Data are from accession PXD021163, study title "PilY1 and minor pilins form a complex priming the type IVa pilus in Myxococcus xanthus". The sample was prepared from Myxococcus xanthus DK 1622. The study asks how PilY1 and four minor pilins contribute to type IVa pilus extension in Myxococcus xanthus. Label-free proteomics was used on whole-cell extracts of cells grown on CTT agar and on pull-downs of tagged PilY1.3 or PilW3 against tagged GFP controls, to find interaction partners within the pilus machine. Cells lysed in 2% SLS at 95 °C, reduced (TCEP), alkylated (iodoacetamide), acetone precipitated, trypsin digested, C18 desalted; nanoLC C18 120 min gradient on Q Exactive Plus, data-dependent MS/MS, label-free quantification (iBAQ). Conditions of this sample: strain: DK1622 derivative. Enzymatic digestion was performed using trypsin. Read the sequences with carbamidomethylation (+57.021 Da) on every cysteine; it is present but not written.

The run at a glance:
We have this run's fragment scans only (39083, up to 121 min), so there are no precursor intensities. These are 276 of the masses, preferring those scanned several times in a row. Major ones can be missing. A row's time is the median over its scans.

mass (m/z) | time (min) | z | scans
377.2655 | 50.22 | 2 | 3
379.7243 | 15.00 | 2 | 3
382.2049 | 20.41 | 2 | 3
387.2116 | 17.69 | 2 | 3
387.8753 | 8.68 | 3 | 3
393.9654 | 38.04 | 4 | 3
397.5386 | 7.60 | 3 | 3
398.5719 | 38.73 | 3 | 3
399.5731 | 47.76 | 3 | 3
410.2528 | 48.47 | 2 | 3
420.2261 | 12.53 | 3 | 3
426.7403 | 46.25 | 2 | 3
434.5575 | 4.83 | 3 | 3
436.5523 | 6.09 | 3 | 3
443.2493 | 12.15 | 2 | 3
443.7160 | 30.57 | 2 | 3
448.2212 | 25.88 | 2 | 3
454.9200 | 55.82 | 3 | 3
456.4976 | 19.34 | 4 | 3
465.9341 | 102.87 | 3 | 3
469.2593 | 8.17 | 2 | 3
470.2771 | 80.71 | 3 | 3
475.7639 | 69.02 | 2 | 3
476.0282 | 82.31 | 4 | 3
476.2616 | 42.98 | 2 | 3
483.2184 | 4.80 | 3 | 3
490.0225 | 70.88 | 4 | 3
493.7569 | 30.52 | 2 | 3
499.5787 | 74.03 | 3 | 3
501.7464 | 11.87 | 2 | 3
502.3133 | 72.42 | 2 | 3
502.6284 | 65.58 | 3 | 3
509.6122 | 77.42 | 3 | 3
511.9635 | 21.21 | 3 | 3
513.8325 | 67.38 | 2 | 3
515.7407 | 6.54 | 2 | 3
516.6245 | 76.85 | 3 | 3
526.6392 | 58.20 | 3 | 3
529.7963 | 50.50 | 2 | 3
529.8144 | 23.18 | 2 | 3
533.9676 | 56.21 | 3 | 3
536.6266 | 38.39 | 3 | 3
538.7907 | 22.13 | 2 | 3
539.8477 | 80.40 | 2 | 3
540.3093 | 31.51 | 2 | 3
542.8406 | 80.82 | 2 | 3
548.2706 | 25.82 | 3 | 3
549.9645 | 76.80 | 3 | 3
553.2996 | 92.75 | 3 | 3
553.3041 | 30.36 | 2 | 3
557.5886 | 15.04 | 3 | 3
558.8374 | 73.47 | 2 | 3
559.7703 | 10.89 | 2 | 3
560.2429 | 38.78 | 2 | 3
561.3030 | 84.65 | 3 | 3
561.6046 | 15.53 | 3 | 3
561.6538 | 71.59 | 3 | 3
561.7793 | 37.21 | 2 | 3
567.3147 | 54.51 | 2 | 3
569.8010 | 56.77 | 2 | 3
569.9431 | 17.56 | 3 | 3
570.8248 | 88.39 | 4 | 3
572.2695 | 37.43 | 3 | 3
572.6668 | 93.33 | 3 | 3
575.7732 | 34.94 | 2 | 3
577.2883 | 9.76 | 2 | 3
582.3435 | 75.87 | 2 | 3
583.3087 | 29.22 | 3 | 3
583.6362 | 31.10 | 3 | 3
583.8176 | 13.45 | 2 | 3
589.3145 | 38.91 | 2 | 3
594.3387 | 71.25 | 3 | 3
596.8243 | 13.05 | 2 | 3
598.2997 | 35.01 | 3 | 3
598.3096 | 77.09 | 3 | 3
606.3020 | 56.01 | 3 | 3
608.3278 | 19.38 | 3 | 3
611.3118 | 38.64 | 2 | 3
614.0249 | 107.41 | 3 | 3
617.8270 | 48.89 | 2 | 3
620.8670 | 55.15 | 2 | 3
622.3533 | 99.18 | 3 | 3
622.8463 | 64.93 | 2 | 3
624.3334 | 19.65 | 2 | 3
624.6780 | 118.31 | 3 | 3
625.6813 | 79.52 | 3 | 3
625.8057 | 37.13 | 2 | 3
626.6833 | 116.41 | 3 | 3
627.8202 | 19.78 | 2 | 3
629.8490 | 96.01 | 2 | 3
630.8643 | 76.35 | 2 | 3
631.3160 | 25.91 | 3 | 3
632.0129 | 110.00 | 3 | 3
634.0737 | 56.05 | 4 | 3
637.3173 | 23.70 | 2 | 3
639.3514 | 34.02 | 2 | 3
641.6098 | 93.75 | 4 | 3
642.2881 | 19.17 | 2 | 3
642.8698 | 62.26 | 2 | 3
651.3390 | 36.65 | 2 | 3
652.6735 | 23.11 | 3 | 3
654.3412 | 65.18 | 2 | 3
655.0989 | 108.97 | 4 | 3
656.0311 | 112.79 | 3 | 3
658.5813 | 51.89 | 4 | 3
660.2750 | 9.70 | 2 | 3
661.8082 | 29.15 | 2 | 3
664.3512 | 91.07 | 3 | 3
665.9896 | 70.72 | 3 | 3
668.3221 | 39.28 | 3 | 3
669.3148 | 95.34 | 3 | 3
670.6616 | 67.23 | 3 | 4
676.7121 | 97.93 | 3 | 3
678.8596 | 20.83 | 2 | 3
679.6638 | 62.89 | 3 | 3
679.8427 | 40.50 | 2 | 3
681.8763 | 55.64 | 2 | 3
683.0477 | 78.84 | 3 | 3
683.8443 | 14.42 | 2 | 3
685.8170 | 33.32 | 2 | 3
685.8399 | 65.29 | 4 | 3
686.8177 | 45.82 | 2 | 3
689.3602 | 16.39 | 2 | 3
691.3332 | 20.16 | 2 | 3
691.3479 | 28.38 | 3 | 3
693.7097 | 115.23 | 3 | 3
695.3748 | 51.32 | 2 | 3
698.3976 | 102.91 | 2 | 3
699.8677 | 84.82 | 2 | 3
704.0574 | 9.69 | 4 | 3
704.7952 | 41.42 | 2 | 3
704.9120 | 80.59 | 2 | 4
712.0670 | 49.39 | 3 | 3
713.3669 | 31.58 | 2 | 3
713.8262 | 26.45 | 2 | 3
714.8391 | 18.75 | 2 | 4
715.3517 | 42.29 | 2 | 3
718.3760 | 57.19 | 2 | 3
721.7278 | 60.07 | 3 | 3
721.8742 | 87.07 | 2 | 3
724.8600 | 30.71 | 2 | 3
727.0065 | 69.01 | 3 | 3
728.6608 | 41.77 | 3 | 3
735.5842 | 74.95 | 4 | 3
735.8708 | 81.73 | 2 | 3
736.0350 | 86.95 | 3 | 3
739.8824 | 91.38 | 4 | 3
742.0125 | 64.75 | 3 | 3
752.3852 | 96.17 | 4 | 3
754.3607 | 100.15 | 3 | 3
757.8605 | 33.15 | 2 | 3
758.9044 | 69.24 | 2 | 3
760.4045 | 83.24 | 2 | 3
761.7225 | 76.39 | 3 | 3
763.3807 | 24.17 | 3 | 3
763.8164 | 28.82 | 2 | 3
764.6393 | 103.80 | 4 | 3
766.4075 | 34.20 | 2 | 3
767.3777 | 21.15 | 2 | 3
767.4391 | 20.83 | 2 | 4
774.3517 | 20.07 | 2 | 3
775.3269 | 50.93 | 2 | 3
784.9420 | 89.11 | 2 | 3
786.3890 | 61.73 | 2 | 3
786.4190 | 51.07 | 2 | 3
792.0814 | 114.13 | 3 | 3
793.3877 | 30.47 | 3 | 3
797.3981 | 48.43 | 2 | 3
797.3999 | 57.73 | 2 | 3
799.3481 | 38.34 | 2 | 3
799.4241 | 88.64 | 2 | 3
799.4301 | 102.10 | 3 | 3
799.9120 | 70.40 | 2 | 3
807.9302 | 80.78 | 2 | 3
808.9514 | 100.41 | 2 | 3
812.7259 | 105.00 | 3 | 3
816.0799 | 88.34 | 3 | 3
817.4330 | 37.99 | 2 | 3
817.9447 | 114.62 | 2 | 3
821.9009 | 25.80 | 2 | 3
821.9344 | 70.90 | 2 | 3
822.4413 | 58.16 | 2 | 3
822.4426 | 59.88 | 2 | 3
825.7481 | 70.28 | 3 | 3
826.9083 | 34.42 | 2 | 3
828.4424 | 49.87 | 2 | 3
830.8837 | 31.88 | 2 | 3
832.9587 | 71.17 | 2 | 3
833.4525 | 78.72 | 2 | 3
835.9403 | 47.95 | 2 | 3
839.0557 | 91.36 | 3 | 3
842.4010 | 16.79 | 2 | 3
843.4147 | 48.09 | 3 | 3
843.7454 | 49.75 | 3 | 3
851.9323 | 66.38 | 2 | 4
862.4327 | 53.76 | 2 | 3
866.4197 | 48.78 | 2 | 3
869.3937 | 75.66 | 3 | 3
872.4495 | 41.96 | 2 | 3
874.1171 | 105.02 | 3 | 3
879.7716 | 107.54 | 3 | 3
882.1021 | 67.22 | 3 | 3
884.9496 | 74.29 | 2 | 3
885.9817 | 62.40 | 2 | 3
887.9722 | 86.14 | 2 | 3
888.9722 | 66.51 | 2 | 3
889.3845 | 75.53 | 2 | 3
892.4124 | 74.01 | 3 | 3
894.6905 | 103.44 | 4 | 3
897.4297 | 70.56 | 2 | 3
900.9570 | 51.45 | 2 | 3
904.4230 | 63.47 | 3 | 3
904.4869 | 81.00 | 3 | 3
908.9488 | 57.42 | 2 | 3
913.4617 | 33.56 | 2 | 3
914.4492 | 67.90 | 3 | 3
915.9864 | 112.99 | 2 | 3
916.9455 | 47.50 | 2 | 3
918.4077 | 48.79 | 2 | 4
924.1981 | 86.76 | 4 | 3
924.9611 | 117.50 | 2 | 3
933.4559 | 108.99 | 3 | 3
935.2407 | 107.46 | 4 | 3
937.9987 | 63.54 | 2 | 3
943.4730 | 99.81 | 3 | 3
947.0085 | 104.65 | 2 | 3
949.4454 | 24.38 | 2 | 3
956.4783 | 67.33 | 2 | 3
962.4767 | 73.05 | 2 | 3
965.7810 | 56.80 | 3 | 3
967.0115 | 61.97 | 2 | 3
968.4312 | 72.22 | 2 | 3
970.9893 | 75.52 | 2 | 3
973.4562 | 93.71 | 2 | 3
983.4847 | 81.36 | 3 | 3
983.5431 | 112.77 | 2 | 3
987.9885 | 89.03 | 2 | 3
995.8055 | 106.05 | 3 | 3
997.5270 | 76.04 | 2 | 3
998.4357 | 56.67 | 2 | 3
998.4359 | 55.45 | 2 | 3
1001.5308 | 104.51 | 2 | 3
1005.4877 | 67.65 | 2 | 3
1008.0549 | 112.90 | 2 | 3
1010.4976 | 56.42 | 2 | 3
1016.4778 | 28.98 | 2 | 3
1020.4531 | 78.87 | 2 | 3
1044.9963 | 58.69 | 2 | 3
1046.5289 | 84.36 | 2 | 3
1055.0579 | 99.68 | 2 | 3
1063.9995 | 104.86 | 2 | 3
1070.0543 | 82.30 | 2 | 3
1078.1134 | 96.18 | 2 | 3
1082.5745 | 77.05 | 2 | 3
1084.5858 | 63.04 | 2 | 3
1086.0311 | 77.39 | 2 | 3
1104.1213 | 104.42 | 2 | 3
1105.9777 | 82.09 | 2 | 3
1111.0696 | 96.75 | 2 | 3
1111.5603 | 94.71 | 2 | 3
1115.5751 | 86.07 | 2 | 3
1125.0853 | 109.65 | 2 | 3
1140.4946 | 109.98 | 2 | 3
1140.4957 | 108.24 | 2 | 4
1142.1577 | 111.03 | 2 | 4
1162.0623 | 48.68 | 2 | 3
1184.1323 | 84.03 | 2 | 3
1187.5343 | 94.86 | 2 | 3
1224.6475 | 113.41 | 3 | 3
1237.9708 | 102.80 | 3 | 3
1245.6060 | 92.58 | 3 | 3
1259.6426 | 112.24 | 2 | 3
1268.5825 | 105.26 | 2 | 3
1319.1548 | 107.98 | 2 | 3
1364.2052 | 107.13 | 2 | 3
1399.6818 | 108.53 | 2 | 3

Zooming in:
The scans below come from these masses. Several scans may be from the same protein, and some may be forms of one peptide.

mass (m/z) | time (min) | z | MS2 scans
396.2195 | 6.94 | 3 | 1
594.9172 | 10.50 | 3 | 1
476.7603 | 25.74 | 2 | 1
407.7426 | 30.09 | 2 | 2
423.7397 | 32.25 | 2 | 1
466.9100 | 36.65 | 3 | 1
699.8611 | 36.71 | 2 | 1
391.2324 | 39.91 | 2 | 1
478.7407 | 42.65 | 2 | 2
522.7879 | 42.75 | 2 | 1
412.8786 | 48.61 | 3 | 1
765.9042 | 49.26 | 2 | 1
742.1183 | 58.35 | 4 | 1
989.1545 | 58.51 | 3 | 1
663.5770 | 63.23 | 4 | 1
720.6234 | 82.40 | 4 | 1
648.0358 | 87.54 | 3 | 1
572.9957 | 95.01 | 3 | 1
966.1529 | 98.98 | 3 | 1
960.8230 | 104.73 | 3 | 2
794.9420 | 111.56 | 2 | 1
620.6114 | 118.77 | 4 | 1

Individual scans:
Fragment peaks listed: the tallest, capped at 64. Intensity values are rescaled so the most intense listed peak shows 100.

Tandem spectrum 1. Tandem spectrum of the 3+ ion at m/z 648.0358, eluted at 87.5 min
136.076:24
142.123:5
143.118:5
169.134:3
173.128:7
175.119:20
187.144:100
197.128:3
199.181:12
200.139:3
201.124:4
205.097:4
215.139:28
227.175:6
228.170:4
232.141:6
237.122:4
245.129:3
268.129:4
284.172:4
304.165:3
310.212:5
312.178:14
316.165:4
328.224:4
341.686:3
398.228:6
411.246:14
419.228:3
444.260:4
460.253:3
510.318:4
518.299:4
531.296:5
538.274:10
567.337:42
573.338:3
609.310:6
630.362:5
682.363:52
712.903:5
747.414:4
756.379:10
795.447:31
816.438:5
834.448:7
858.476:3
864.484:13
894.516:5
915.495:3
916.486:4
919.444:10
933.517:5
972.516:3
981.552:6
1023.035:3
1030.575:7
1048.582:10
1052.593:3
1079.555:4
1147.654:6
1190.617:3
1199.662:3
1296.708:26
Peptide: TIFGVKPFASVLDGVVHR
Confidence in the match: 99%
From: FAD/NAD(P)-binding domain-containing protein (MXAN_0181, Q1DFV9)
Ions assigned: 175.119 [y1]; 312.178 [y2]; 411.246 [y3]; 510.318 [y4]; 567.337 [y5]; 284.172 [y5 2+]; 682.363 [y6]; 341.686 [y6 2+]; 795.447 [y7]; 398.228 [y7 2+]; 894.516 [y8]; 981.552 [y9]; 1052.593 [y10]; 1199.662 [y11]; 1296.708 [y12]; 712.903 [y13 2+]; 864.484 [y16 2+]; 215.139 [b2]; 419.228 [b4]; 518.299 [b5]; 1048.582 [b10]; 1147.654 [b11]; 197.128 [b2-H2O]; 1030.575 [b10-H2O]; 187.144 [a2]; 205.097 [int(FG)]; 228.170 [int(VK)]; 245.129 [int(PF)]; 304.165 [int(FGV)]; 316.165 [int(PFA)]; 444.260 [int(KPFA)]

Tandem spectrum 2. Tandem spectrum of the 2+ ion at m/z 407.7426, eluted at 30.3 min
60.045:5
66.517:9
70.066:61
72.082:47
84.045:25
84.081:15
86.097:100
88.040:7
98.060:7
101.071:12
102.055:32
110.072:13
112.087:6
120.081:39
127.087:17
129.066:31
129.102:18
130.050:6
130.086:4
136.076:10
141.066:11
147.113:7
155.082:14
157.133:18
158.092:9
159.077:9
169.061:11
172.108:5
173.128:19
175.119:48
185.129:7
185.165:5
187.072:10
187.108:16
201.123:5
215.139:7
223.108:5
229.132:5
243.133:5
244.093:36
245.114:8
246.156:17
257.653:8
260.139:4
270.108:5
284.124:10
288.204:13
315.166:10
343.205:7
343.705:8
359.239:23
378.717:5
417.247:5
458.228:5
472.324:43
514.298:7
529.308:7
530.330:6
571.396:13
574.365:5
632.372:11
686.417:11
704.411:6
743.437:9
Peptide: AGDVLLAR
Confidence in the match: 99%
From: Tol-pal system protein YbgF (ygbF, Q1D227)
Ions assigned: 175.119 [y1]; 246.156 [y2]; 359.239 [y3]; 472.324 [y4]; 571.396 [y5]; 686.417 [y6]; 743.437 [y7]; 129.066 [b2]; 244.093 [b3]; 158.092 [y1-NH3]; 229.132 [y2-NH3]; 101.071 [a2]; 157.133 [int(LA-CO)]; 185.129 [int(LA)]; 72.082 [V immonium]; 86.097 [L/I immonium]; 88.040 [D immonium]; 112.087 [R-NH3 immonium]

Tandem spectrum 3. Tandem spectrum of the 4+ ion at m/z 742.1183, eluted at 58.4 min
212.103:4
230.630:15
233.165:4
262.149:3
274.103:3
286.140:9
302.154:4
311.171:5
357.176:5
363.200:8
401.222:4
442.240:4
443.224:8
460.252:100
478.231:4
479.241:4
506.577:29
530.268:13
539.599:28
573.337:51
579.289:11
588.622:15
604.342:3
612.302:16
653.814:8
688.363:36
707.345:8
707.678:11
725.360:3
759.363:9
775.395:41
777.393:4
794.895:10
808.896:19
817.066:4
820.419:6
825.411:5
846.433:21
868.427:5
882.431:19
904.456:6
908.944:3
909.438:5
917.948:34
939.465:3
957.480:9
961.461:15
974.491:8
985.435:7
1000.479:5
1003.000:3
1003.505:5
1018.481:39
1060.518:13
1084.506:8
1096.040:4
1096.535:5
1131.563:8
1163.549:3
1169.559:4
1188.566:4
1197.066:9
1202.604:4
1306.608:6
Peptide: ADKYTLQHPDHPNVFALGDASDLPTSR
Confidence in the match: 99%
From: FAD/NAD(P)-binding domain-containing protein (MXAN_0181, Q1DFV9)
Ions assigned: 262.149 [y2]; 363.200 [y3]; 460.252 [y4]; 230.630 [y4 2+]; 573.337 [y5]; 688.363 [y6]; 775.395 [y7]; 846.433 [y8]; 961.461 [y9]; 1018.481 [y10]; 1131.563 [y11]; 1202.604 [y12]; 478.231 [b4]; 820.419 [b7]; 957.480 [b8]; 479.241 [b8 2+]; 1169.559 [b10]; 653.814 [b11 2+]; 759.363 [b13 2+]; 506.577 [b13 3+]; 808.896 [b14 2+]; 539.599 [b14 3+]; 882.431 [b15 2+]; 588.622 [b15 3+]; 917.948 [b16 2+]; 612.302 [b16 3+]; 974.491 [b17 2+]; 1003.000 [b18 2+]; 1060.518 [b19 2+]; 707.345 [b19 3+]; 1096.040 [b20 2+]; 1197.066 [b22 2+]; 868.427 [b24 3+]; 442.240 [y4-H2O]; 443.224 [y4-NH3]; 1000.479 [y10-H2O]; 939.465 [b8-H2O]; 908.944 [b16-H2O 2+]; 909.438 [b16-NH3 2+]; 212.103 [int(PN)]; 274.103 [int(DAS)]; 286.140 [int(LGD)]; 311.171 [int(PNV)]; 357.176 [int(ALGD)]; 707.678 [b19 3+ isotope]; 1003.505 [b18 2+ isotope]; 1096.535 [b20 2+ isotope]

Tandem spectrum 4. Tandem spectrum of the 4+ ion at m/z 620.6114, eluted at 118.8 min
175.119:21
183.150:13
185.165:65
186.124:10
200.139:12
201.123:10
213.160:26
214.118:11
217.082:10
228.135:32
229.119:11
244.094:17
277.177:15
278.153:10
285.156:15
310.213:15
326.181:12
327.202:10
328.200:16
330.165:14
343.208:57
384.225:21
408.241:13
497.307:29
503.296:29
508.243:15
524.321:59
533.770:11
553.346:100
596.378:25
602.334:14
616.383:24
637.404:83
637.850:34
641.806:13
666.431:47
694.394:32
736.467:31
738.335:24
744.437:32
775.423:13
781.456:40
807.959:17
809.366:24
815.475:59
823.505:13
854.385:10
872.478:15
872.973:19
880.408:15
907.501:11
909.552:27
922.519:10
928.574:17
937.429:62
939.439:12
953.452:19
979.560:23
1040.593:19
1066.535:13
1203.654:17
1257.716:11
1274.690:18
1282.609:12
Peptide: KQAPVLVENLLAYMKDLPLPAR
Confidence in the match: 99%
From: FAD/NAD(P)-binding domain-containing protein (MXAN_0181, Q1DFV9)
Ions assigned: 175.119 [y1]; 343.208 [y3]; 553.346 [y5]; 277.177 [y5 2+]; 666.431 [y6]; 781.456 [y7]; 909.552 [y8]; 1040.593 [y9]; 1203.654 [y10]; 602.334 [y10 2+]; 1274.690 [y11]; 637.850 [y11 2+]; 694.394 [y12 2+]; 807.959 [y14 2+]; 872.478 [y15 2+]; 328.200 [b3]; 524.321 [b5]; 637.404 [b6]; 736.467 [b7]; 979.560 [b9]; 907.501 [b16 2+]; 326.181 [y3-NH3]; 200.139 [int(NL-CO)]; 201.123 [int(VE-CO)]; 228.135 [int(NL)]; 229.119 [int(VE)]; 244.094 [int(EN)]; 310.213 [int(PVL)]; 872.973 [y15 2+ isotope]
Probably co-isolated: LVGGVAVINVGAATETEMK/3 at m/z 620.34, with 213.160 [b2]; 278.153 [y2]; 327.202 [b4]; 497.307 [b6]; 508.243 [y4]; 596.378 [b7]; 738.335 [y6]; 809.366 [y7]; 823.505 [b9]; 880.408 [y8]; 937.429 [y9]

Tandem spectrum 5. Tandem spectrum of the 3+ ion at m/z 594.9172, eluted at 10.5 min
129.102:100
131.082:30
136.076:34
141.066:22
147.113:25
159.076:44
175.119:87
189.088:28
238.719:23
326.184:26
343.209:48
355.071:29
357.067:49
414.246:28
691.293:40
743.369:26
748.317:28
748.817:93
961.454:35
Peptide: ASEGGPDCHEEEAAPAR
Confidence in the match: 90%
From: Uncharacterized protein (MXAN_1608, Q1DBW3)
Ions assigned: 175.119 [y1]; 343.209 [y3]; 414.246 [y4]; 743.369 [y7]; 691.293 [y12 2+]; 748.317 [y14 2+]; 159.076 [b2]; 326.184 [y3-NH3]; 141.066 [b2-H2O]; 131.082 [a2]

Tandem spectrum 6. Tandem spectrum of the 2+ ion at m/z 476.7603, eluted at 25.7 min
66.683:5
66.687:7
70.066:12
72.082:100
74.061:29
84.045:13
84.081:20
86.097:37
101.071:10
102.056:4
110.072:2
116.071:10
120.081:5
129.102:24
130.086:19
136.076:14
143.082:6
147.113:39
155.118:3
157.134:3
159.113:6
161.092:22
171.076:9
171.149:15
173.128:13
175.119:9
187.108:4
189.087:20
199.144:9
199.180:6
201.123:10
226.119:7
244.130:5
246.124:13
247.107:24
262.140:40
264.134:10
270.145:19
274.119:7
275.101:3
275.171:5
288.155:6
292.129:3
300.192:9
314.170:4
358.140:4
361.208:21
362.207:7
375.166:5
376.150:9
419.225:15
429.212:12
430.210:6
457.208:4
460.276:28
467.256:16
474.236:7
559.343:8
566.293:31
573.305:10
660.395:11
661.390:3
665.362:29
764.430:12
Peptide: TSVVFGSGAK
Confidence in the match: 99%
From: FAD/NAD(P)-binding domain-containing protein (MXAN_0181, Q1DFV9)
Ions assigned: 147.113 [y1]; 275.171 [y3]; 362.207 [y4]; 419.225 [y5]; 566.293 [y6]; 665.362 [y7]; 764.430 [y8]; 189.087 [b2]; 288.155 [b3]; 129.102 [y1-H2O]; 130.086 [y1-NH3]; 201.123 [y2-NH3]; 171.076 [b2-H2O]; 270.145 [b3-H2O]; 573.305 [b6-H2O]; 74.061 [a1]; 161.092 [a2]; 159.113 [int(SV-CO)]; 171.149 [int(VV-CO)]; 187.108 [int(SV)]; 199.144 [int(VV)]; 274.119 [int(FGS-H2O)]; 292.129 [int(FGS)]; 72.082 [V immonium]; 84.081 [K-NH3 immonium]; 120.081 [F immonium]

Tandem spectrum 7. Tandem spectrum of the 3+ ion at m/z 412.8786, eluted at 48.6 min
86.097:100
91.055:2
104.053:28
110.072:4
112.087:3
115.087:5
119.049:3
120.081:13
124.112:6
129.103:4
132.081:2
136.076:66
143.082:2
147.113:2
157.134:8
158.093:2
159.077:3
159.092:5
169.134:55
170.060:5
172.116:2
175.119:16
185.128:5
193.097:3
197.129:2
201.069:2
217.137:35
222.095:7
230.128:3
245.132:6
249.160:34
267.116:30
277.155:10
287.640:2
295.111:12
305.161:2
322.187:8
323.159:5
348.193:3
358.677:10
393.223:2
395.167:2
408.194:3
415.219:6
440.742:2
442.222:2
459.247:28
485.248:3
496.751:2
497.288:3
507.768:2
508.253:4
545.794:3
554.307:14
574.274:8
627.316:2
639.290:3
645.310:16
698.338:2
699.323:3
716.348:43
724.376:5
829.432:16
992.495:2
Peptide: IMYLAADHFR
Confidence in the match: 99%
From: FAD/NAD(P)-binding domain-containing protein (MXAN_0181, Q1DFV9)
Ions assigned: 175.119 [y1]; 322.187 [y2]; 459.247 [y3]; 230.128 [y3 2+]; 574.274 [y4]; 287.640 [y4 2+]; 645.310 [y5]; 323.159 [y5 2+]; 716.348 [y6]; 358.677 [y6 2+]; 829.432 [y7]; 415.219 [y7 2+]; 992.495 [y8]; 496.751 [y8 2+]; 245.132 [b2]; 408.194 [b3]; 158.093 [y1-NH3]; 305.161 [y2-NH3]; 442.222 [y3-NH3]; 698.338 [y6-H2O]; 699.323 [y6-NH3]; 217.137 [a2]; 115.087 [int(AA-CO)]; 143.082 [int(AA)]; 157.134 [int(LA-CO)]; 185.128 [int(LA)]; 249.160 [int(YL-CO)]; 267.116 [int(MY-CO)]; 277.155 [int(YL)]; 295.111 [int(MY)]; 348.193 [int(YLA)]; 395.167 [int(AADH)]; 86.097 [L/I immonium]; 104.053 [M immonium]; 110.072 [H immonium]; 112.087 [R-NH3 immonium]; 120.081 [F immonium]; 136.076 [Y immonium]

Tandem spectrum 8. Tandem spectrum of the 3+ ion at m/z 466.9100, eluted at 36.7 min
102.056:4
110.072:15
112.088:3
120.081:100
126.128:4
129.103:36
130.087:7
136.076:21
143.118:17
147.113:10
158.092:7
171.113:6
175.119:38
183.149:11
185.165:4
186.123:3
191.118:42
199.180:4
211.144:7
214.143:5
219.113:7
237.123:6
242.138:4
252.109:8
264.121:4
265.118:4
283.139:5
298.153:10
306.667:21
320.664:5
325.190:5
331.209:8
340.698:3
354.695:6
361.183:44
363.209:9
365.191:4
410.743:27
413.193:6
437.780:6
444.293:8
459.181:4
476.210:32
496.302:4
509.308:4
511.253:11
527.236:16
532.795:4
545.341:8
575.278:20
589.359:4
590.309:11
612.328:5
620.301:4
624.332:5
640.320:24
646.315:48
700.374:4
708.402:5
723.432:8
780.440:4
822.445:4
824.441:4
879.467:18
Peptide: FQHNLIAVDGER
Confidence in the match: 99%
From: FAD/NAD(P)-binding domain-containing protein (MXAN_0181, Q1DFV9)
Ions assigned: 175.119 [y1]; 361.183 [y3]; 476.210 [y4]; 575.278 [y5]; 646.315 [y6]; 413.193 [b3]; 527.236 [b4]; 264.121 [b4 2+]; 640.320 [b5]; 320.664 [b5 2+]; 824.441 [b7]; 158.092 [y1-NH3]; 459.181 [y4-NH3]; 612.328 [a5]; 143.118 [int(AV-CO)]; 171.113 [int(AV)]; 252.109 [int(HN)]; 365.191 [int(HNL)]; 102.056 [E immonium]; 110.072 [H immonium]; 112.088 [R-NH3 immonium]; 120.081 [F immonium]

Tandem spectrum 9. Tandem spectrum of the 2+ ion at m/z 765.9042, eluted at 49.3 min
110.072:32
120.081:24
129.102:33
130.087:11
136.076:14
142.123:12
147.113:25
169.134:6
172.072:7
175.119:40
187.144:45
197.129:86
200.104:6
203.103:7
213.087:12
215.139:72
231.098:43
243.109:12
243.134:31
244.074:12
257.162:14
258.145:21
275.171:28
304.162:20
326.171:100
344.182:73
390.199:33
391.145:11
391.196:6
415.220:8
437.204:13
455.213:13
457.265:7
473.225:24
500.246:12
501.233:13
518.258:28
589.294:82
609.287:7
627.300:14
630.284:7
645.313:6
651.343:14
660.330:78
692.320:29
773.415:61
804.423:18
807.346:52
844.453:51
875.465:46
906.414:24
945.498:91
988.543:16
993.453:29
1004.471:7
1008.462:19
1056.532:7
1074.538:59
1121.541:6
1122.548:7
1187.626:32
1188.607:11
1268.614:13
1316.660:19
Peptide: ITELETALAAQDQK
Confidence in the match: 99%
From: Tol-pal system protein YbgF (ygbF, Q1D227)
Ions assigned: 147.113 [y1]; 275.171 [y2]; 390.199 [y3]; 518.258 [y4]; 589.294 [y5]; 660.330 [y6]; 773.415 [y7]; 844.453 [y8]; 945.498 [y9]; 1074.538 [y10]; 1187.626 [y11]; 1316.660 [y12]; 215.139 [b2]; 344.182 [b3]; 457.265 [b4]; 129.102 [y1-H2O]; 130.087 [y1-NH3]; 257.162 [y2-H2O]; 258.145 [y2-NH3]; 500.246 [y4-H2O]; 501.233 [y4-NH3]; 1056.532 [y10-H2O]; 197.129 [b2-H2O]; 326.171 [b3-H2O]; 187.144 [a2]; 200.104 [int(AQ)]; 203.103 [int(TE-CO)]; 213.087 [int(TE-H2O)]; 231.098 [int(TE)]; 243.134 [int(EL)]; 415.220 [int(LETA)]; 473.225 [int(TELE)]

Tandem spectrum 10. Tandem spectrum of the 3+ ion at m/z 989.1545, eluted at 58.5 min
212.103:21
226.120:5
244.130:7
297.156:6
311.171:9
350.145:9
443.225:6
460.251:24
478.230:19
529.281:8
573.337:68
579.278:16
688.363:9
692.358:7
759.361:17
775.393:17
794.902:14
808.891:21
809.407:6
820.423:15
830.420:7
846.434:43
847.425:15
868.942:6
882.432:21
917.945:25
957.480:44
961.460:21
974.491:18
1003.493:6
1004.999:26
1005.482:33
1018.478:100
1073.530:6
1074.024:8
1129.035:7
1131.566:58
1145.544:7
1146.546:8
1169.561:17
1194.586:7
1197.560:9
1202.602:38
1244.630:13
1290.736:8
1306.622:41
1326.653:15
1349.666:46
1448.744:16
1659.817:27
Same neutral mass as scan 3, in a different charge state and at about the same time. Shared peaks include that scan's y5, y6, y7, y8, y9, y10, y11 and y12.
Peptide: ADKYTLQHPDHPNVFALGDASDLPTSR
Confidence in the match: 99%
From: FAD/NAD(P)-binding domain-containing protein (MXAN_0181, Q1DFV9)
Ions assigned: 460.251 [y4]; 573.337 [y5]; 688.363 [y6]; 775.393 [y7]; 846.434 [y8]; 961.460 [y9]; 1018.478 [y10]; 1131.566 [y11]; 1202.602 [y12]; 1349.666 [y13]; 1448.744 [y14]; 1659.817 [y16]; 830.420 [y16 2+]; 1004.999 [y19 2+]; 1073.530 [y20 2+]; 1244.630 [y23 2+]; 478.230 [b4]; 579.278 [b5]; 692.358 [b6]; 820.423 [b7]; 957.480 [b8]; 1169.561 [b10]; 1306.622 [b11]; 759.361 [b13 2+]; 808.891 [b14 2+]; 882.432 [b15 2+]; 917.945 [b16 2+]; 974.491 [b17 2+]; 443.225 [y4-NH3]; 1129.035 [y21-NH3 2+]; 297.156 [b3-H2O]; 212.103 [int(PN)]; 244.130 [int(DK)]; 311.171 [int(PNV)]; 350.145 [int(HPD)]; 529.281 [int(PNVFA)]; 1074.024 [y20 2+ isotope]

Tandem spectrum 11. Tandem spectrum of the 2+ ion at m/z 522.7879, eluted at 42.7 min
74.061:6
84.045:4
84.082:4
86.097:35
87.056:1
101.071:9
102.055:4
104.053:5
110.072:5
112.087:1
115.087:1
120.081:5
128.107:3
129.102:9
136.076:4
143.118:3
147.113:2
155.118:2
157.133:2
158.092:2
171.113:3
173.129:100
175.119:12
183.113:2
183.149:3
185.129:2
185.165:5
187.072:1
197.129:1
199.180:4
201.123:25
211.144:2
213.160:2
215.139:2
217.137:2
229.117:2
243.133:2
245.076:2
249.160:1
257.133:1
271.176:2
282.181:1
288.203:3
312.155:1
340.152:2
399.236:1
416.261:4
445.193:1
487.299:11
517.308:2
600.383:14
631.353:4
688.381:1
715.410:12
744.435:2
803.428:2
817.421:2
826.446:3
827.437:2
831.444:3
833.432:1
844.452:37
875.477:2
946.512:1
Peptide: TVEDLAQLR
Confidence in the match: 99%
From: Tol-pal system protein YbgF (ygbF, Q1D227)
Ions assigned: 175.119 [y1]; 288.203 [y2]; 416.261 [y3]; 487.299 [y4]; 600.383 [y5]; 715.410 [y6]; 844.452 [y7]; 201.123 [b2]; 445.193 [b4]; 158.092 [y1-NH3]; 271.176 [y2-NH3]; 399.236 [y3-NH3]; 826.446 [y7-H2O]; 183.113 [b2-H2O]; 312.155 [b3-H2O]; 74.061 [a1]; 173.129 [a2]; 157.133 [int(LA-CO)]; 185.129 [int(LA)]; 229.117 [int(VE)]; 245.076 [int(ED)]; 84.045 [E-H2O immonium]; 86.097 [L/I immonium]; 101.071 [Q immonium]; 102.055 [E immonium]; 112.087 [R-NH3 immonium]

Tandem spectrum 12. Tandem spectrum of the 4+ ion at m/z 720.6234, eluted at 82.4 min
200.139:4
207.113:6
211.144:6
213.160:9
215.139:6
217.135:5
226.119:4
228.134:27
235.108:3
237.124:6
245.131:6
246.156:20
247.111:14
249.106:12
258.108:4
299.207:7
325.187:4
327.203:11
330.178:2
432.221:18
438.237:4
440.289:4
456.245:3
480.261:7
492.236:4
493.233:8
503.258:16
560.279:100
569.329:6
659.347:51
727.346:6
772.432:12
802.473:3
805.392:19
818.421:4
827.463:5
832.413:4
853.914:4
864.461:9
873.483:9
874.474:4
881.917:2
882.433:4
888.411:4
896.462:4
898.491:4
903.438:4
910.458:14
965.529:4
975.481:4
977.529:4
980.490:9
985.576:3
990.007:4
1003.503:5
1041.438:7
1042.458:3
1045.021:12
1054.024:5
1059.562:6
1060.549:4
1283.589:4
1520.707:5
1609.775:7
Peptide: GVAVLEPSQHHYYQPLWTLVGAGEAR at M+1
Confidence in the match: 99%
From: FAD/NAD(P)-binding domain-containing protein (MXAN_0181, Q1DFV9)
Ions assigned: 246.156 [y2]; 432.221 [y4]; 503.258 [y5]; 560.279 [y6]; 659.347 [y7]; 330.178 [y7 2+]; 772.432 [y8]; 873.483 [y9]; 1059.562 [y10]; 228.134 [b3]; 327.203 [b4]; 440.289 [b5]; 569.329 [b6]; 1609.775 [b14]; 805.392 [b14 2+]; 853.914 [b15 2+]; 910.458 [b16 2+]; 1003.503 [b17 2+]; 1054.024 [b18 2+]; 1045.021 [b18-H2O 2+]; 200.139 [a3]; 299.207 [a4]; 211.144 [int(PL)]; 213.160 [int(VL)]; 215.139 [int(TL)]; 226.119 [int(QP)]; 258.108 [int(AGE)]

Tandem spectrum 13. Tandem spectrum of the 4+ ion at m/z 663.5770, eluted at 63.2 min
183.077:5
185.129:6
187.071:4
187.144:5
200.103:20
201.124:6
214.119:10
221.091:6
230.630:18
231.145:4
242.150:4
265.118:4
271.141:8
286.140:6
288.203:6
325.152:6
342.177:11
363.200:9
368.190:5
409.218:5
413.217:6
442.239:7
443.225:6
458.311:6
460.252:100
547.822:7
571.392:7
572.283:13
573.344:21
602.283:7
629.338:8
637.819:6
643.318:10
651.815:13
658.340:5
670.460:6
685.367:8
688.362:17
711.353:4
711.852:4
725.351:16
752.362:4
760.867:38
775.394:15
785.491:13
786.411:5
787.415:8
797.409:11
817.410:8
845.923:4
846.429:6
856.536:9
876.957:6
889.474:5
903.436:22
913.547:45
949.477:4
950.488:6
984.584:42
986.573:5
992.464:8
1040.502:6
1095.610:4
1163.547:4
Against scan 10, this peptide measures about 314.16 Da lighter. The peaks in common include scan 10's y4, y6, y7 and y8. Moved by the same mass, divided by the ion's charge: scan 10's b5 to 265.118 (b2 here), b8 to 643.318 (b5 here), b11 to 992.464 (b8 here), b13 2+ to 602.283 (b10 2+ here), b14 2+ to 651.815 (b11 2+ here).
Peptide: YTLQHPDHPNVFALGDASDLPTSR
Confidence in the match: 99%
From: FAD/NAD(P)-binding domain-containing protein (MXAN_0181, Q1DFV9)
Ions assigned: 363.200 [y3]; 460.252 [y4]; 230.630 [y4 2+]; 688.362 [y6]; 775.394 [y7]; 846.429 [y8]; 265.118 [b2]; 643.318 [b5]; 992.464 [b8]; 602.283 [b10 2+]; 651.815 [b11 2+]; 725.351 [b12 2+]; 760.867 [b13 2+]; 817.410 [b14 2+]; 845.923 [b15 2+]; 903.436 [b16 2+]; 442.239 [y4-H2O]; 443.225 [y4-NH3]; 752.362 [b13-NH3 2+]; 185.129 [int(AL)]; 187.071 [int(DA)]; 242.150 [int(LQ)]; 286.140 [int(LGD)]
Probably co-isolated: AAAQAGADVIAVIR/2 at m/z 663.38, with 214.119 [b3]; 288.203 [y2]; 342.177 [b4]; 413.217 [b5]; 458.311 [y4]; 571.392 [y5]; 670.460 [y6]; 785.491 [y7]; 913.547 [y9]; 984.584 [y10]

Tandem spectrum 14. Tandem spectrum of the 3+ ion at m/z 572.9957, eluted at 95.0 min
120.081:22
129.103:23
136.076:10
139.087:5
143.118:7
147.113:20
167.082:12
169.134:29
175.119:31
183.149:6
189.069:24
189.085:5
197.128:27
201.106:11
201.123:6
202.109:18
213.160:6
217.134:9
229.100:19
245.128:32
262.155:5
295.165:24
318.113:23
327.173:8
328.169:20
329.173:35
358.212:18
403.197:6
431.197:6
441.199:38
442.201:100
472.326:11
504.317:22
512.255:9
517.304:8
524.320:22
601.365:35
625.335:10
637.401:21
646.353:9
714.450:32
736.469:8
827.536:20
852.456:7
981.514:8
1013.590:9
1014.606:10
Relative to scan 4, this peptide measures about 762.45 Da lighter. The peaks in common include that scan's b5, b6 and b7.
Peptide: KQAPVLVENLLAYMK
Confidence in the match: 99%
From: FAD/NAD(P)-binding domain-containing protein (MXAN_0181, Q1DFV9)
Ions assigned: 147.113 [y1]; 512.255 [y4]; 625.335 [y5]; 852.456 [y7]; 981.514 [y8]; 524.320 [b5]; 637.401 [b6]; 736.469 [b7]; 129.103 [y1-H2O]; 120.081 [b2-H2O 2+]; 136.076 [Y immonium]

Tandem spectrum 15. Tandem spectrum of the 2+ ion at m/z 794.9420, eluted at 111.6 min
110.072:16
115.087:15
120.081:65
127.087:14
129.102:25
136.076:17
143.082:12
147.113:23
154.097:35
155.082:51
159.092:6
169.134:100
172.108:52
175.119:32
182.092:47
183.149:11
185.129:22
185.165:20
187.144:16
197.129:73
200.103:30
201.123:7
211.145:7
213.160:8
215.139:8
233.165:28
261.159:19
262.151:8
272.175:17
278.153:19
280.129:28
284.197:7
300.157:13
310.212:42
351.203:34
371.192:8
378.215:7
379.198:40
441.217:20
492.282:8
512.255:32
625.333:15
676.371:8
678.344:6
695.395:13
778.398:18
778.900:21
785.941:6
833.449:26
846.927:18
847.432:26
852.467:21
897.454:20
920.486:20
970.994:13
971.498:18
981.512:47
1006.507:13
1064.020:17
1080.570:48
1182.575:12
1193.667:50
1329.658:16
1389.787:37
Against scan 14, this peptide measures about 128.10 Da lighter. Recurring here: that scan's y1, y4, y5, y7 and y8.
Peptide: QAPVLVENLLAYMK
Confidence in the match: 99%
From: FAD/NAD(P)-binding domain-containing protein (MXAN_0181, Q1DFV9)
Ions assigned: 147.113 [y1]; 278.153 [y2]; 441.217 [y3]; 512.255 [y4]; 625.333 [y5]; 852.467 [y7]; 981.512 [y8]; 1080.570 [y9]; 1193.667 [y10]; 1389.787 [y12]; 695.395 [y12 2+]; 200.103 [b2]; 129.102 [y1-H2O]; 182.092 [b2-H2O]; 280.129 [b3-NH3]; 378.215 [b4-H2O]; 379.198 [b4-NH3]; 492.282 [b5-NH3]; 833.449 [b8-H2O]; 172.108 [a2]; 785.941 [precursor-H2O 2+]; 310.212 [int(PVL)]; 136.076 [Y immonium]

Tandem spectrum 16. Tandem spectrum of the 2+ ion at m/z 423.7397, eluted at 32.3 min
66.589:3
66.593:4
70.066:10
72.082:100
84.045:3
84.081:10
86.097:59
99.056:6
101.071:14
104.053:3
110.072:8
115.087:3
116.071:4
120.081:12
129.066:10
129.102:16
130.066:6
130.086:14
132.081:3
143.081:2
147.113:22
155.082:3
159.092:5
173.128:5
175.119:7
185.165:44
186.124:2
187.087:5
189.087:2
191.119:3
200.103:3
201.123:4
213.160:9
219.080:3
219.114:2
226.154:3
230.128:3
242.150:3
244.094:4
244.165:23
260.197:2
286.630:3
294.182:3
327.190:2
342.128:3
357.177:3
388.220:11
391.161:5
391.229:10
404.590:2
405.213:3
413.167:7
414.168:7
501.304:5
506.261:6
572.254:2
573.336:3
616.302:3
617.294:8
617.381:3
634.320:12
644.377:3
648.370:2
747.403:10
Peptide: VLQDFPK
Confidence in the match: 99%
From: Tol-pal system protein YbgF (ygbF, Q1D227)
Ions assigned: 147.113 [y1]; 244.165 [y2]; 506.261 [y4]; 634.320 [y5]; 747.403 [y6]; 213.160 [b2]; 129.102 [y1-H2O]; 130.086 [y1-NH3]; 226.154 [y2-H2O]; 616.302 [y5-H2O]; 617.294 [y5-NH3]; 185.165 [a2]; 242.150 [int(LQ)]; 244.094 [int(QD)]; 357.177 [int(LQD)]; 391.161 [int(QDF)]; 70.066 [P immonium]; 72.082 [V immonium]; 84.045 [Q-NH3 immonium]; 84.081 [K-NH3 immonium]; 86.097 [L/I immonium]; 101.071 [Q immonium]; 120.081 [F immonium]

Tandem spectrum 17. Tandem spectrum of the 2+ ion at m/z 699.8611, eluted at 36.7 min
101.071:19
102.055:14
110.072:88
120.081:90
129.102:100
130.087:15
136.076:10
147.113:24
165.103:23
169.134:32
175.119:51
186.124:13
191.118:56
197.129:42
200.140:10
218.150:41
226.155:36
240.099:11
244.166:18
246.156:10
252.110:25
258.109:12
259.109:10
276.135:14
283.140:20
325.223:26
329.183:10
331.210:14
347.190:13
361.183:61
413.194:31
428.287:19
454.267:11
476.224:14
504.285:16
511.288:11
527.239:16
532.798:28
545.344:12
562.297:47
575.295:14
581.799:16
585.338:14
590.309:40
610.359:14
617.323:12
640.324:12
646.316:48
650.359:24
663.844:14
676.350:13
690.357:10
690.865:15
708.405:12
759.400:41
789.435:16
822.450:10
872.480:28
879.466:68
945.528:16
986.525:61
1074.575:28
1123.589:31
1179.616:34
Same neutral mass as scan 8, in a different charge state and at about the same time. Shared peaks include that scan's b3, b4, b5, y1, y3 and y6.
Peptide: FQHNLIAVDGER
Confidence in the match: 99%
From: FAD/NAD(P)-binding domain-containing protein (MXAN_0181, Q1DFV9)
Ions assigned: 175.119 [y1]; 361.183 [y3]; 646.316 [y6]; 759.400 [y7]; 872.480 [y8]; 986.525 [y9]; 1123.589 [y10]; 562.297 [y10 2+]; 276.135 [b2]; 413.194 [b3]; 527.239 [b4]; 640.324 [b5]; 617.323 [y11-H2O 2+]; 259.109 [b2-NH3]; 101.071 [Q immonium]; 102.055 [E immonium]; 110.072 [H immonium]; 120.081 [F immonium]

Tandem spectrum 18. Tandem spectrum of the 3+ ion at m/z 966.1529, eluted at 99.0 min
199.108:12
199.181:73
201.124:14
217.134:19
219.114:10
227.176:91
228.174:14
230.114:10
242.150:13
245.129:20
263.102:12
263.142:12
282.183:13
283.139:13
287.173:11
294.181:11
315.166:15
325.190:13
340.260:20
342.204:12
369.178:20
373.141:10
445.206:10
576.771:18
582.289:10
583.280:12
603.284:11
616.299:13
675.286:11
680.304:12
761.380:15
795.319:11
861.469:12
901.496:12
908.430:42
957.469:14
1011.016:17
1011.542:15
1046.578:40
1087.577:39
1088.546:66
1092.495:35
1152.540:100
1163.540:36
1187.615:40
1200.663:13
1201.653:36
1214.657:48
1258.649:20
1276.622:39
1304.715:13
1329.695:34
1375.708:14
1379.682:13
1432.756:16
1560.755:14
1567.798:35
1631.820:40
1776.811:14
Peptide: LLLAEFDYDGKPAPTIPFIDTM[+15.9949]QER
Confidence in the match: 90%
From: FAD/NAD(P)-binding domain-containing protein (MXAN_0181, Q1DFV9)
Ions assigned: 680.304 [y5]; 795.319 [y6]; 908.430 [y7]; 1152.540 [y9]; 576.771 [y9 2+]; 227.176 [b2]; 340.260 [b3]; 1631.820 [b15]; 957.469 [y17-H2O 2+]; 199.181 [a2]

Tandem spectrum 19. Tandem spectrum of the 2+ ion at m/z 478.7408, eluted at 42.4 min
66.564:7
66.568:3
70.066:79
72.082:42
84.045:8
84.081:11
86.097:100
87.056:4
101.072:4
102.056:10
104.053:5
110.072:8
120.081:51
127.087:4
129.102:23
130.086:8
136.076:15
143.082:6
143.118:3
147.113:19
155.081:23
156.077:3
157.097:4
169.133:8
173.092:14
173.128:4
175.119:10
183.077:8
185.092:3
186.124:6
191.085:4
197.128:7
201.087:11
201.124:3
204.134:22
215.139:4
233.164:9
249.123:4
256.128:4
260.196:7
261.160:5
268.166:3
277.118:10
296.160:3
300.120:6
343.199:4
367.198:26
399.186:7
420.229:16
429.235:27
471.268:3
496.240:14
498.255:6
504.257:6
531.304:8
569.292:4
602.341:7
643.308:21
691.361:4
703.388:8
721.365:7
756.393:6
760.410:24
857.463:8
Peptide: EALFEYGK
Confidence in the match: 99%
From: Tol-pal system protein YbgF (ygbF, Q1D227)
Ions assigned: 147.113 [y1]; 204.134 [y2]; 367.198 [y3]; 496.240 [y4]; 643.308 [y5]; 756.393 [y6]; 201.087 [b2]; 129.102 [y1-H2O]; 130.086 [y1-NH3]; 186.124 [y2-H2O]; 183.077 [b2-H2O]; 296.160 [b3-H2O]; 102.056 [a1]; 173.092 [a2]; 233.164 [int(LF-CO)]; 249.123 [int(FE-CO)]; 261.160 [int(LF)]; 277.118 [int(FE)]; 84.045 [E-H2O immonium]; 84.081 [K-NH3 immonium]; 86.097 [L/I immonium]; 120.081 [F immonium]; 136.076 [Y immonium]

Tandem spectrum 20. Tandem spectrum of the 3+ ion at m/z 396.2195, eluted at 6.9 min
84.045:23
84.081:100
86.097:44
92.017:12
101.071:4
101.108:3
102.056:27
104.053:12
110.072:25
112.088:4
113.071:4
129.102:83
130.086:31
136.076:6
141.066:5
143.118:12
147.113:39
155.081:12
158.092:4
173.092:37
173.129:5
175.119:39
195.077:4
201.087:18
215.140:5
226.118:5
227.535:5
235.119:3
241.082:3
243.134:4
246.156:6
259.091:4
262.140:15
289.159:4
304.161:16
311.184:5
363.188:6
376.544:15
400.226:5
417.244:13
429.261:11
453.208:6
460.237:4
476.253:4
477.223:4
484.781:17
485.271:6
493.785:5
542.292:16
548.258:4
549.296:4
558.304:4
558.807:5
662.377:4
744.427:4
Peptide: AEELKRPTDK
Confidence in the match: 99%
From: Tol-pal system protein YbgF (ygbF, Q1D227)
Ions assigned: 147.113 [y1]; 262.140 [y2]; 363.188 [y3]; 460.237 [y4]; 429.261 [y7 2+]; 493.785 [y8 2+]; 558.304 [y9 2+]; 201.087 [b2]; 129.102 [y1-H2O]; 130.086 [y1-NH3]; 484.781 [y8-H2O 2+]; 485.271 [y8-NH3 2+]; 549.296 [y9-H2O 2+]; 173.092 [a2]; 84.045 [E-H2O immonium]; 84.081 [K-NH3 immonium]; 86.097 [L/I immonium]; 101.108 [K immonium]; 102.056 [E immonium]; 112.088 [R-NH3 immonium]; 558.807 [y9 2+ isotope]

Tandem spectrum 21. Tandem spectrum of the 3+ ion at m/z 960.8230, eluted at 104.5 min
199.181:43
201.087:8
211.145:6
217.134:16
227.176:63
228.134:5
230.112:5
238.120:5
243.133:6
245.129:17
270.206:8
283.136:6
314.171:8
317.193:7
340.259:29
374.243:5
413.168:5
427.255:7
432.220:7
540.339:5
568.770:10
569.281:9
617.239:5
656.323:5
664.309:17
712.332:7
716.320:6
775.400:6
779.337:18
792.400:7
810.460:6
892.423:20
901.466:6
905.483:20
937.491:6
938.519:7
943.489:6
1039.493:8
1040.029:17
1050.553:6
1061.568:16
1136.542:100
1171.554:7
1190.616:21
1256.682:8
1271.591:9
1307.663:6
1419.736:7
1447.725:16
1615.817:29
Against scan 18, the neutral mass is about 15.99 Da lighter. Recurring here: scan 18's b2 and b3. Moved by the same mass, divided by the ion's charge: that scan's y5 to 664.309, y6 to 779.337, y7 to 892.423, y9 to 1136.542, y9 2+ to 568.770.
Peptide: LLLAEFDYDGKPAPTIPFIDTMQER
Confidence in the match: 99%
From: FAD/NAD(P)-binding domain-containing protein (MXAN_0181, Q1DFV9)
Ions assigned: 432.220 [y3]; 664.309 [y5]; 779.337 [y6]; 892.423 [y7]; 1039.493 [y8]; 1136.542 [y9]; 568.770 [y9 2+]; 1447.725 [y12]; 1615.817 [y14]; 227.176 [b2]; 340.259 [b3]; 540.339 [b5]; 199.181 [a2]; 201.087 [int(AE)]; 211.145 [int(IP)]; 217.134 [int(PF-CO)]; 245.129 [int(PF)]; 314.171 [int(LAE)]; 427.255 [int(LLAE)]

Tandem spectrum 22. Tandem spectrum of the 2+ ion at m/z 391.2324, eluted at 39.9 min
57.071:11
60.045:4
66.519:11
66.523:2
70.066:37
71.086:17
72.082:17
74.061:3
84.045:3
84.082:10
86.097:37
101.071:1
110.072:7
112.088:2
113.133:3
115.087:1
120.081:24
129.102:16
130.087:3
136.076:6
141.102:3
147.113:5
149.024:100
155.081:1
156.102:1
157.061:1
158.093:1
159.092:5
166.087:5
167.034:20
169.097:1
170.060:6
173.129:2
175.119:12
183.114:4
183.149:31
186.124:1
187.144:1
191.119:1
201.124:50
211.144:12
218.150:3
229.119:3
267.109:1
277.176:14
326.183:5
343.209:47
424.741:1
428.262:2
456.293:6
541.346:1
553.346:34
Relative to scan 4, the neutral mass is about 1697.97 Da lighter. Recurring here: scan 4's y1, y3, y5 and y5 2+.
Peptide: DLPLPAR
Confidence in the match: 90%
From: FAD/NAD(P)-binding domain-containing protein (MXAN_0181, Q1DFV9)
Ions assigned: 175.119 [y1]; 343.209 [y3]; 456.293 [y4]; 553.346 [y5]; 277.176 [y5 2+]; 229.119 [b2]; 158.093 [y1-NH3]; 326.183 [y3-NH3]; 201.124 [a2]; 141.102 [int(PA-CO)]; 169.097 [int(PA)]; 183.149 [int(LP-CO)]; 211.144 [int(LP)]; 70.066 [P immonium]; 86.097 [L/I immonium]; 112.088 [R-NH3 immonium]

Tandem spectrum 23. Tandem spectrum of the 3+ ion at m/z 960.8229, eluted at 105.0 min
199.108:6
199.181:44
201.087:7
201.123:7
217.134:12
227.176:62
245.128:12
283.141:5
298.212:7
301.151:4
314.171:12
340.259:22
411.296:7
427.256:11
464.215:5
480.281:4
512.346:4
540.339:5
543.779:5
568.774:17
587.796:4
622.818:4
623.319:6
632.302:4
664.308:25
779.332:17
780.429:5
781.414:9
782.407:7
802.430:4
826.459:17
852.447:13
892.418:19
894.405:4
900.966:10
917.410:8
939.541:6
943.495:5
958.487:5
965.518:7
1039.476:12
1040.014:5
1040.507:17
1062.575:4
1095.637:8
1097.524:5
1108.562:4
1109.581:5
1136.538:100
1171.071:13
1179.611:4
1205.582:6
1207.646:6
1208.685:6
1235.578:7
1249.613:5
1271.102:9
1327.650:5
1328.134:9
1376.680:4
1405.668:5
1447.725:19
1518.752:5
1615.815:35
The same precursor as scan 21. The peaks in common include that scan's y5, y6, y7, y8, y9, y9 2+, y12 and y14.
Peptide: LLLAEFDYDGKPAPTIPFIDTMQER
Confidence in the match: 99%
From: FAD/NAD(P)-binding domain-containing protein (MXAN_0181, Q1DFV9)
Ions assigned: 664.308 [y5]; 779.332 [y6]; 892.418 [y7]; 1039.476 [y8]; 1136.538 [y9]; 568.774 [y9 2+]; 1249.613 [y10]; 1447.725 [y12]; 1518.752 [y13]; 1615.815 [y14]; 900.966 [y16 2+]; 958.487 [y17 2+]; 1040.014 [y18 2+]; 1097.524 [y19 2+]; 1171.071 [y20 2+]; 1235.578 [y21 2+]; 1271.102 [y22 2+]; 1327.650 [y23 2+]; 227.176 [b2]; 340.259 [b3]; 411.296 [b4]; 540.339 [b5]; 802.430 [b7]; 199.181 [a2]; 512.346 [a5]; 199.108 [int(PT)]; 201.087 [int(AE)]; 217.134 [int(PF-CO)]; 245.128 [int(PF)]; 298.212 [int(LLA)]; 301.151 [int(DGK)]; 314.171 [int(LAE)]; 427.256 [int(LLAE)]; 464.215 [int(YDGK)]; 480.281 [int(PAPTI)]

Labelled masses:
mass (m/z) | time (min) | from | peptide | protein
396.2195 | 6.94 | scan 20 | AEELKRPTDK | ygbF
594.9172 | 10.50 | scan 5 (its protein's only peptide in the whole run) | ASEGGPDCHEEEAAPAR | Uncharacterized protein (Q1DBW3) (rests on one peptide)
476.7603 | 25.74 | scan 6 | TSVVFGSGAK | FAD/NAD(P)-binding domain-containing protein (Q1DFV9)
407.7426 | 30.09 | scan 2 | AGDVLLAR | ygbF
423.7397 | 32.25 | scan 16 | VLQDFPK | ygbF
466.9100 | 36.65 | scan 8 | FQHNLIAVDGER | FAD/NAD(P)-binding domain-containing protein (Q1DFV9)
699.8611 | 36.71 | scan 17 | FQHNLIAVDGER | FAD/NAD(P)-binding domain-containing protein (Q1DFV9)
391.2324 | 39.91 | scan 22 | DLPLPAR | FAD/NAD(P)-binding domain-containing protein (Q1DFV9)
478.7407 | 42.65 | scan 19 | EALFEYGK | ygbF
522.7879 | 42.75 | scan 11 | TVEDLAQLR | ygbF
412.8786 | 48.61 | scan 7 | IMYLAADHFR | FAD/NAD(P)-binding domain-containing protein (Q1DFV9)
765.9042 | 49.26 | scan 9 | ITELETALAAQDQK | ygbF
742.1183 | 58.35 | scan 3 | ADKYTLQHPDHPNVFALGDASDLPTSR | FAD/NAD(P)-binding domain-containing protein (Q1DFV9)
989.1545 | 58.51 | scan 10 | ADKYTLQHPDHPNVFALGDASDLPTSR | FAD/NAD(P)-binding domain-containing protein (Q1DFV9)
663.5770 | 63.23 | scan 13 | YTLQHPDHPNVFALGDASDLPTSR | FAD/NAD(P)-binding domain-containing protein (Q1DFV9)
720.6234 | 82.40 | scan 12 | GVAVLEPSQHHYYQPLWTLVGAGEAR at M+1 | FAD/NAD(P)-binding domain-containing protein (Q1DFV9)
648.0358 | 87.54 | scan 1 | TIFGVKPFASVLDGVVHR | FAD/NAD(P)-binding domain-containing protein (Q1DFV9)
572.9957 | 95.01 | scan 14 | KQAPVLVENLLAYMK | FAD/NAD(P)-binding domain-containing protein (Q1DFV9)
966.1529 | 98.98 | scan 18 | LLLAEFDYDGKPAPTIPFIDTM[+15.9949]QER | FAD/NAD(P)-binding domain-containing protein (Q1DFV9)
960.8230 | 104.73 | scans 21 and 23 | LLLAEFDYDGKPAPTIPFIDTMQER | FAD/NAD(P)-binding domain-containing protein (Q1DFV9)
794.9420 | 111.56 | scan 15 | QAPVLVENLLAYMK | FAD/NAD(P)-binding domain-containing protein (Q1DFV9)
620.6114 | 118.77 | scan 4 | KQAPVLVENLLAYMKDLPLPAR | FAD/NAD(P)-binding domain-containing protein (Q1DFV9)

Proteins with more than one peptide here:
- Scans 1, 3, 4, 6, 7, 8, 10, 12, 13, 14, 15, 17, 18, 21, 22 and 23: 12 peptides of FAD/NAD(P)-binding domain-containing protein (MXAN_0181, Q1DFV9). These scans cover residues 72-97, 210-219, 227-254, 261-272, 325-351, 358-379 and 395-419 of its 443 residues.
- Scans 2, 9, 11, 16, 19 and 20: 6 peptides of Tol-pal system protein YbgF (ygbF, Q1D227). These scans cover residues 132-140, 150-163, 182-191, 204-211 and 246-260 of its 323 residues.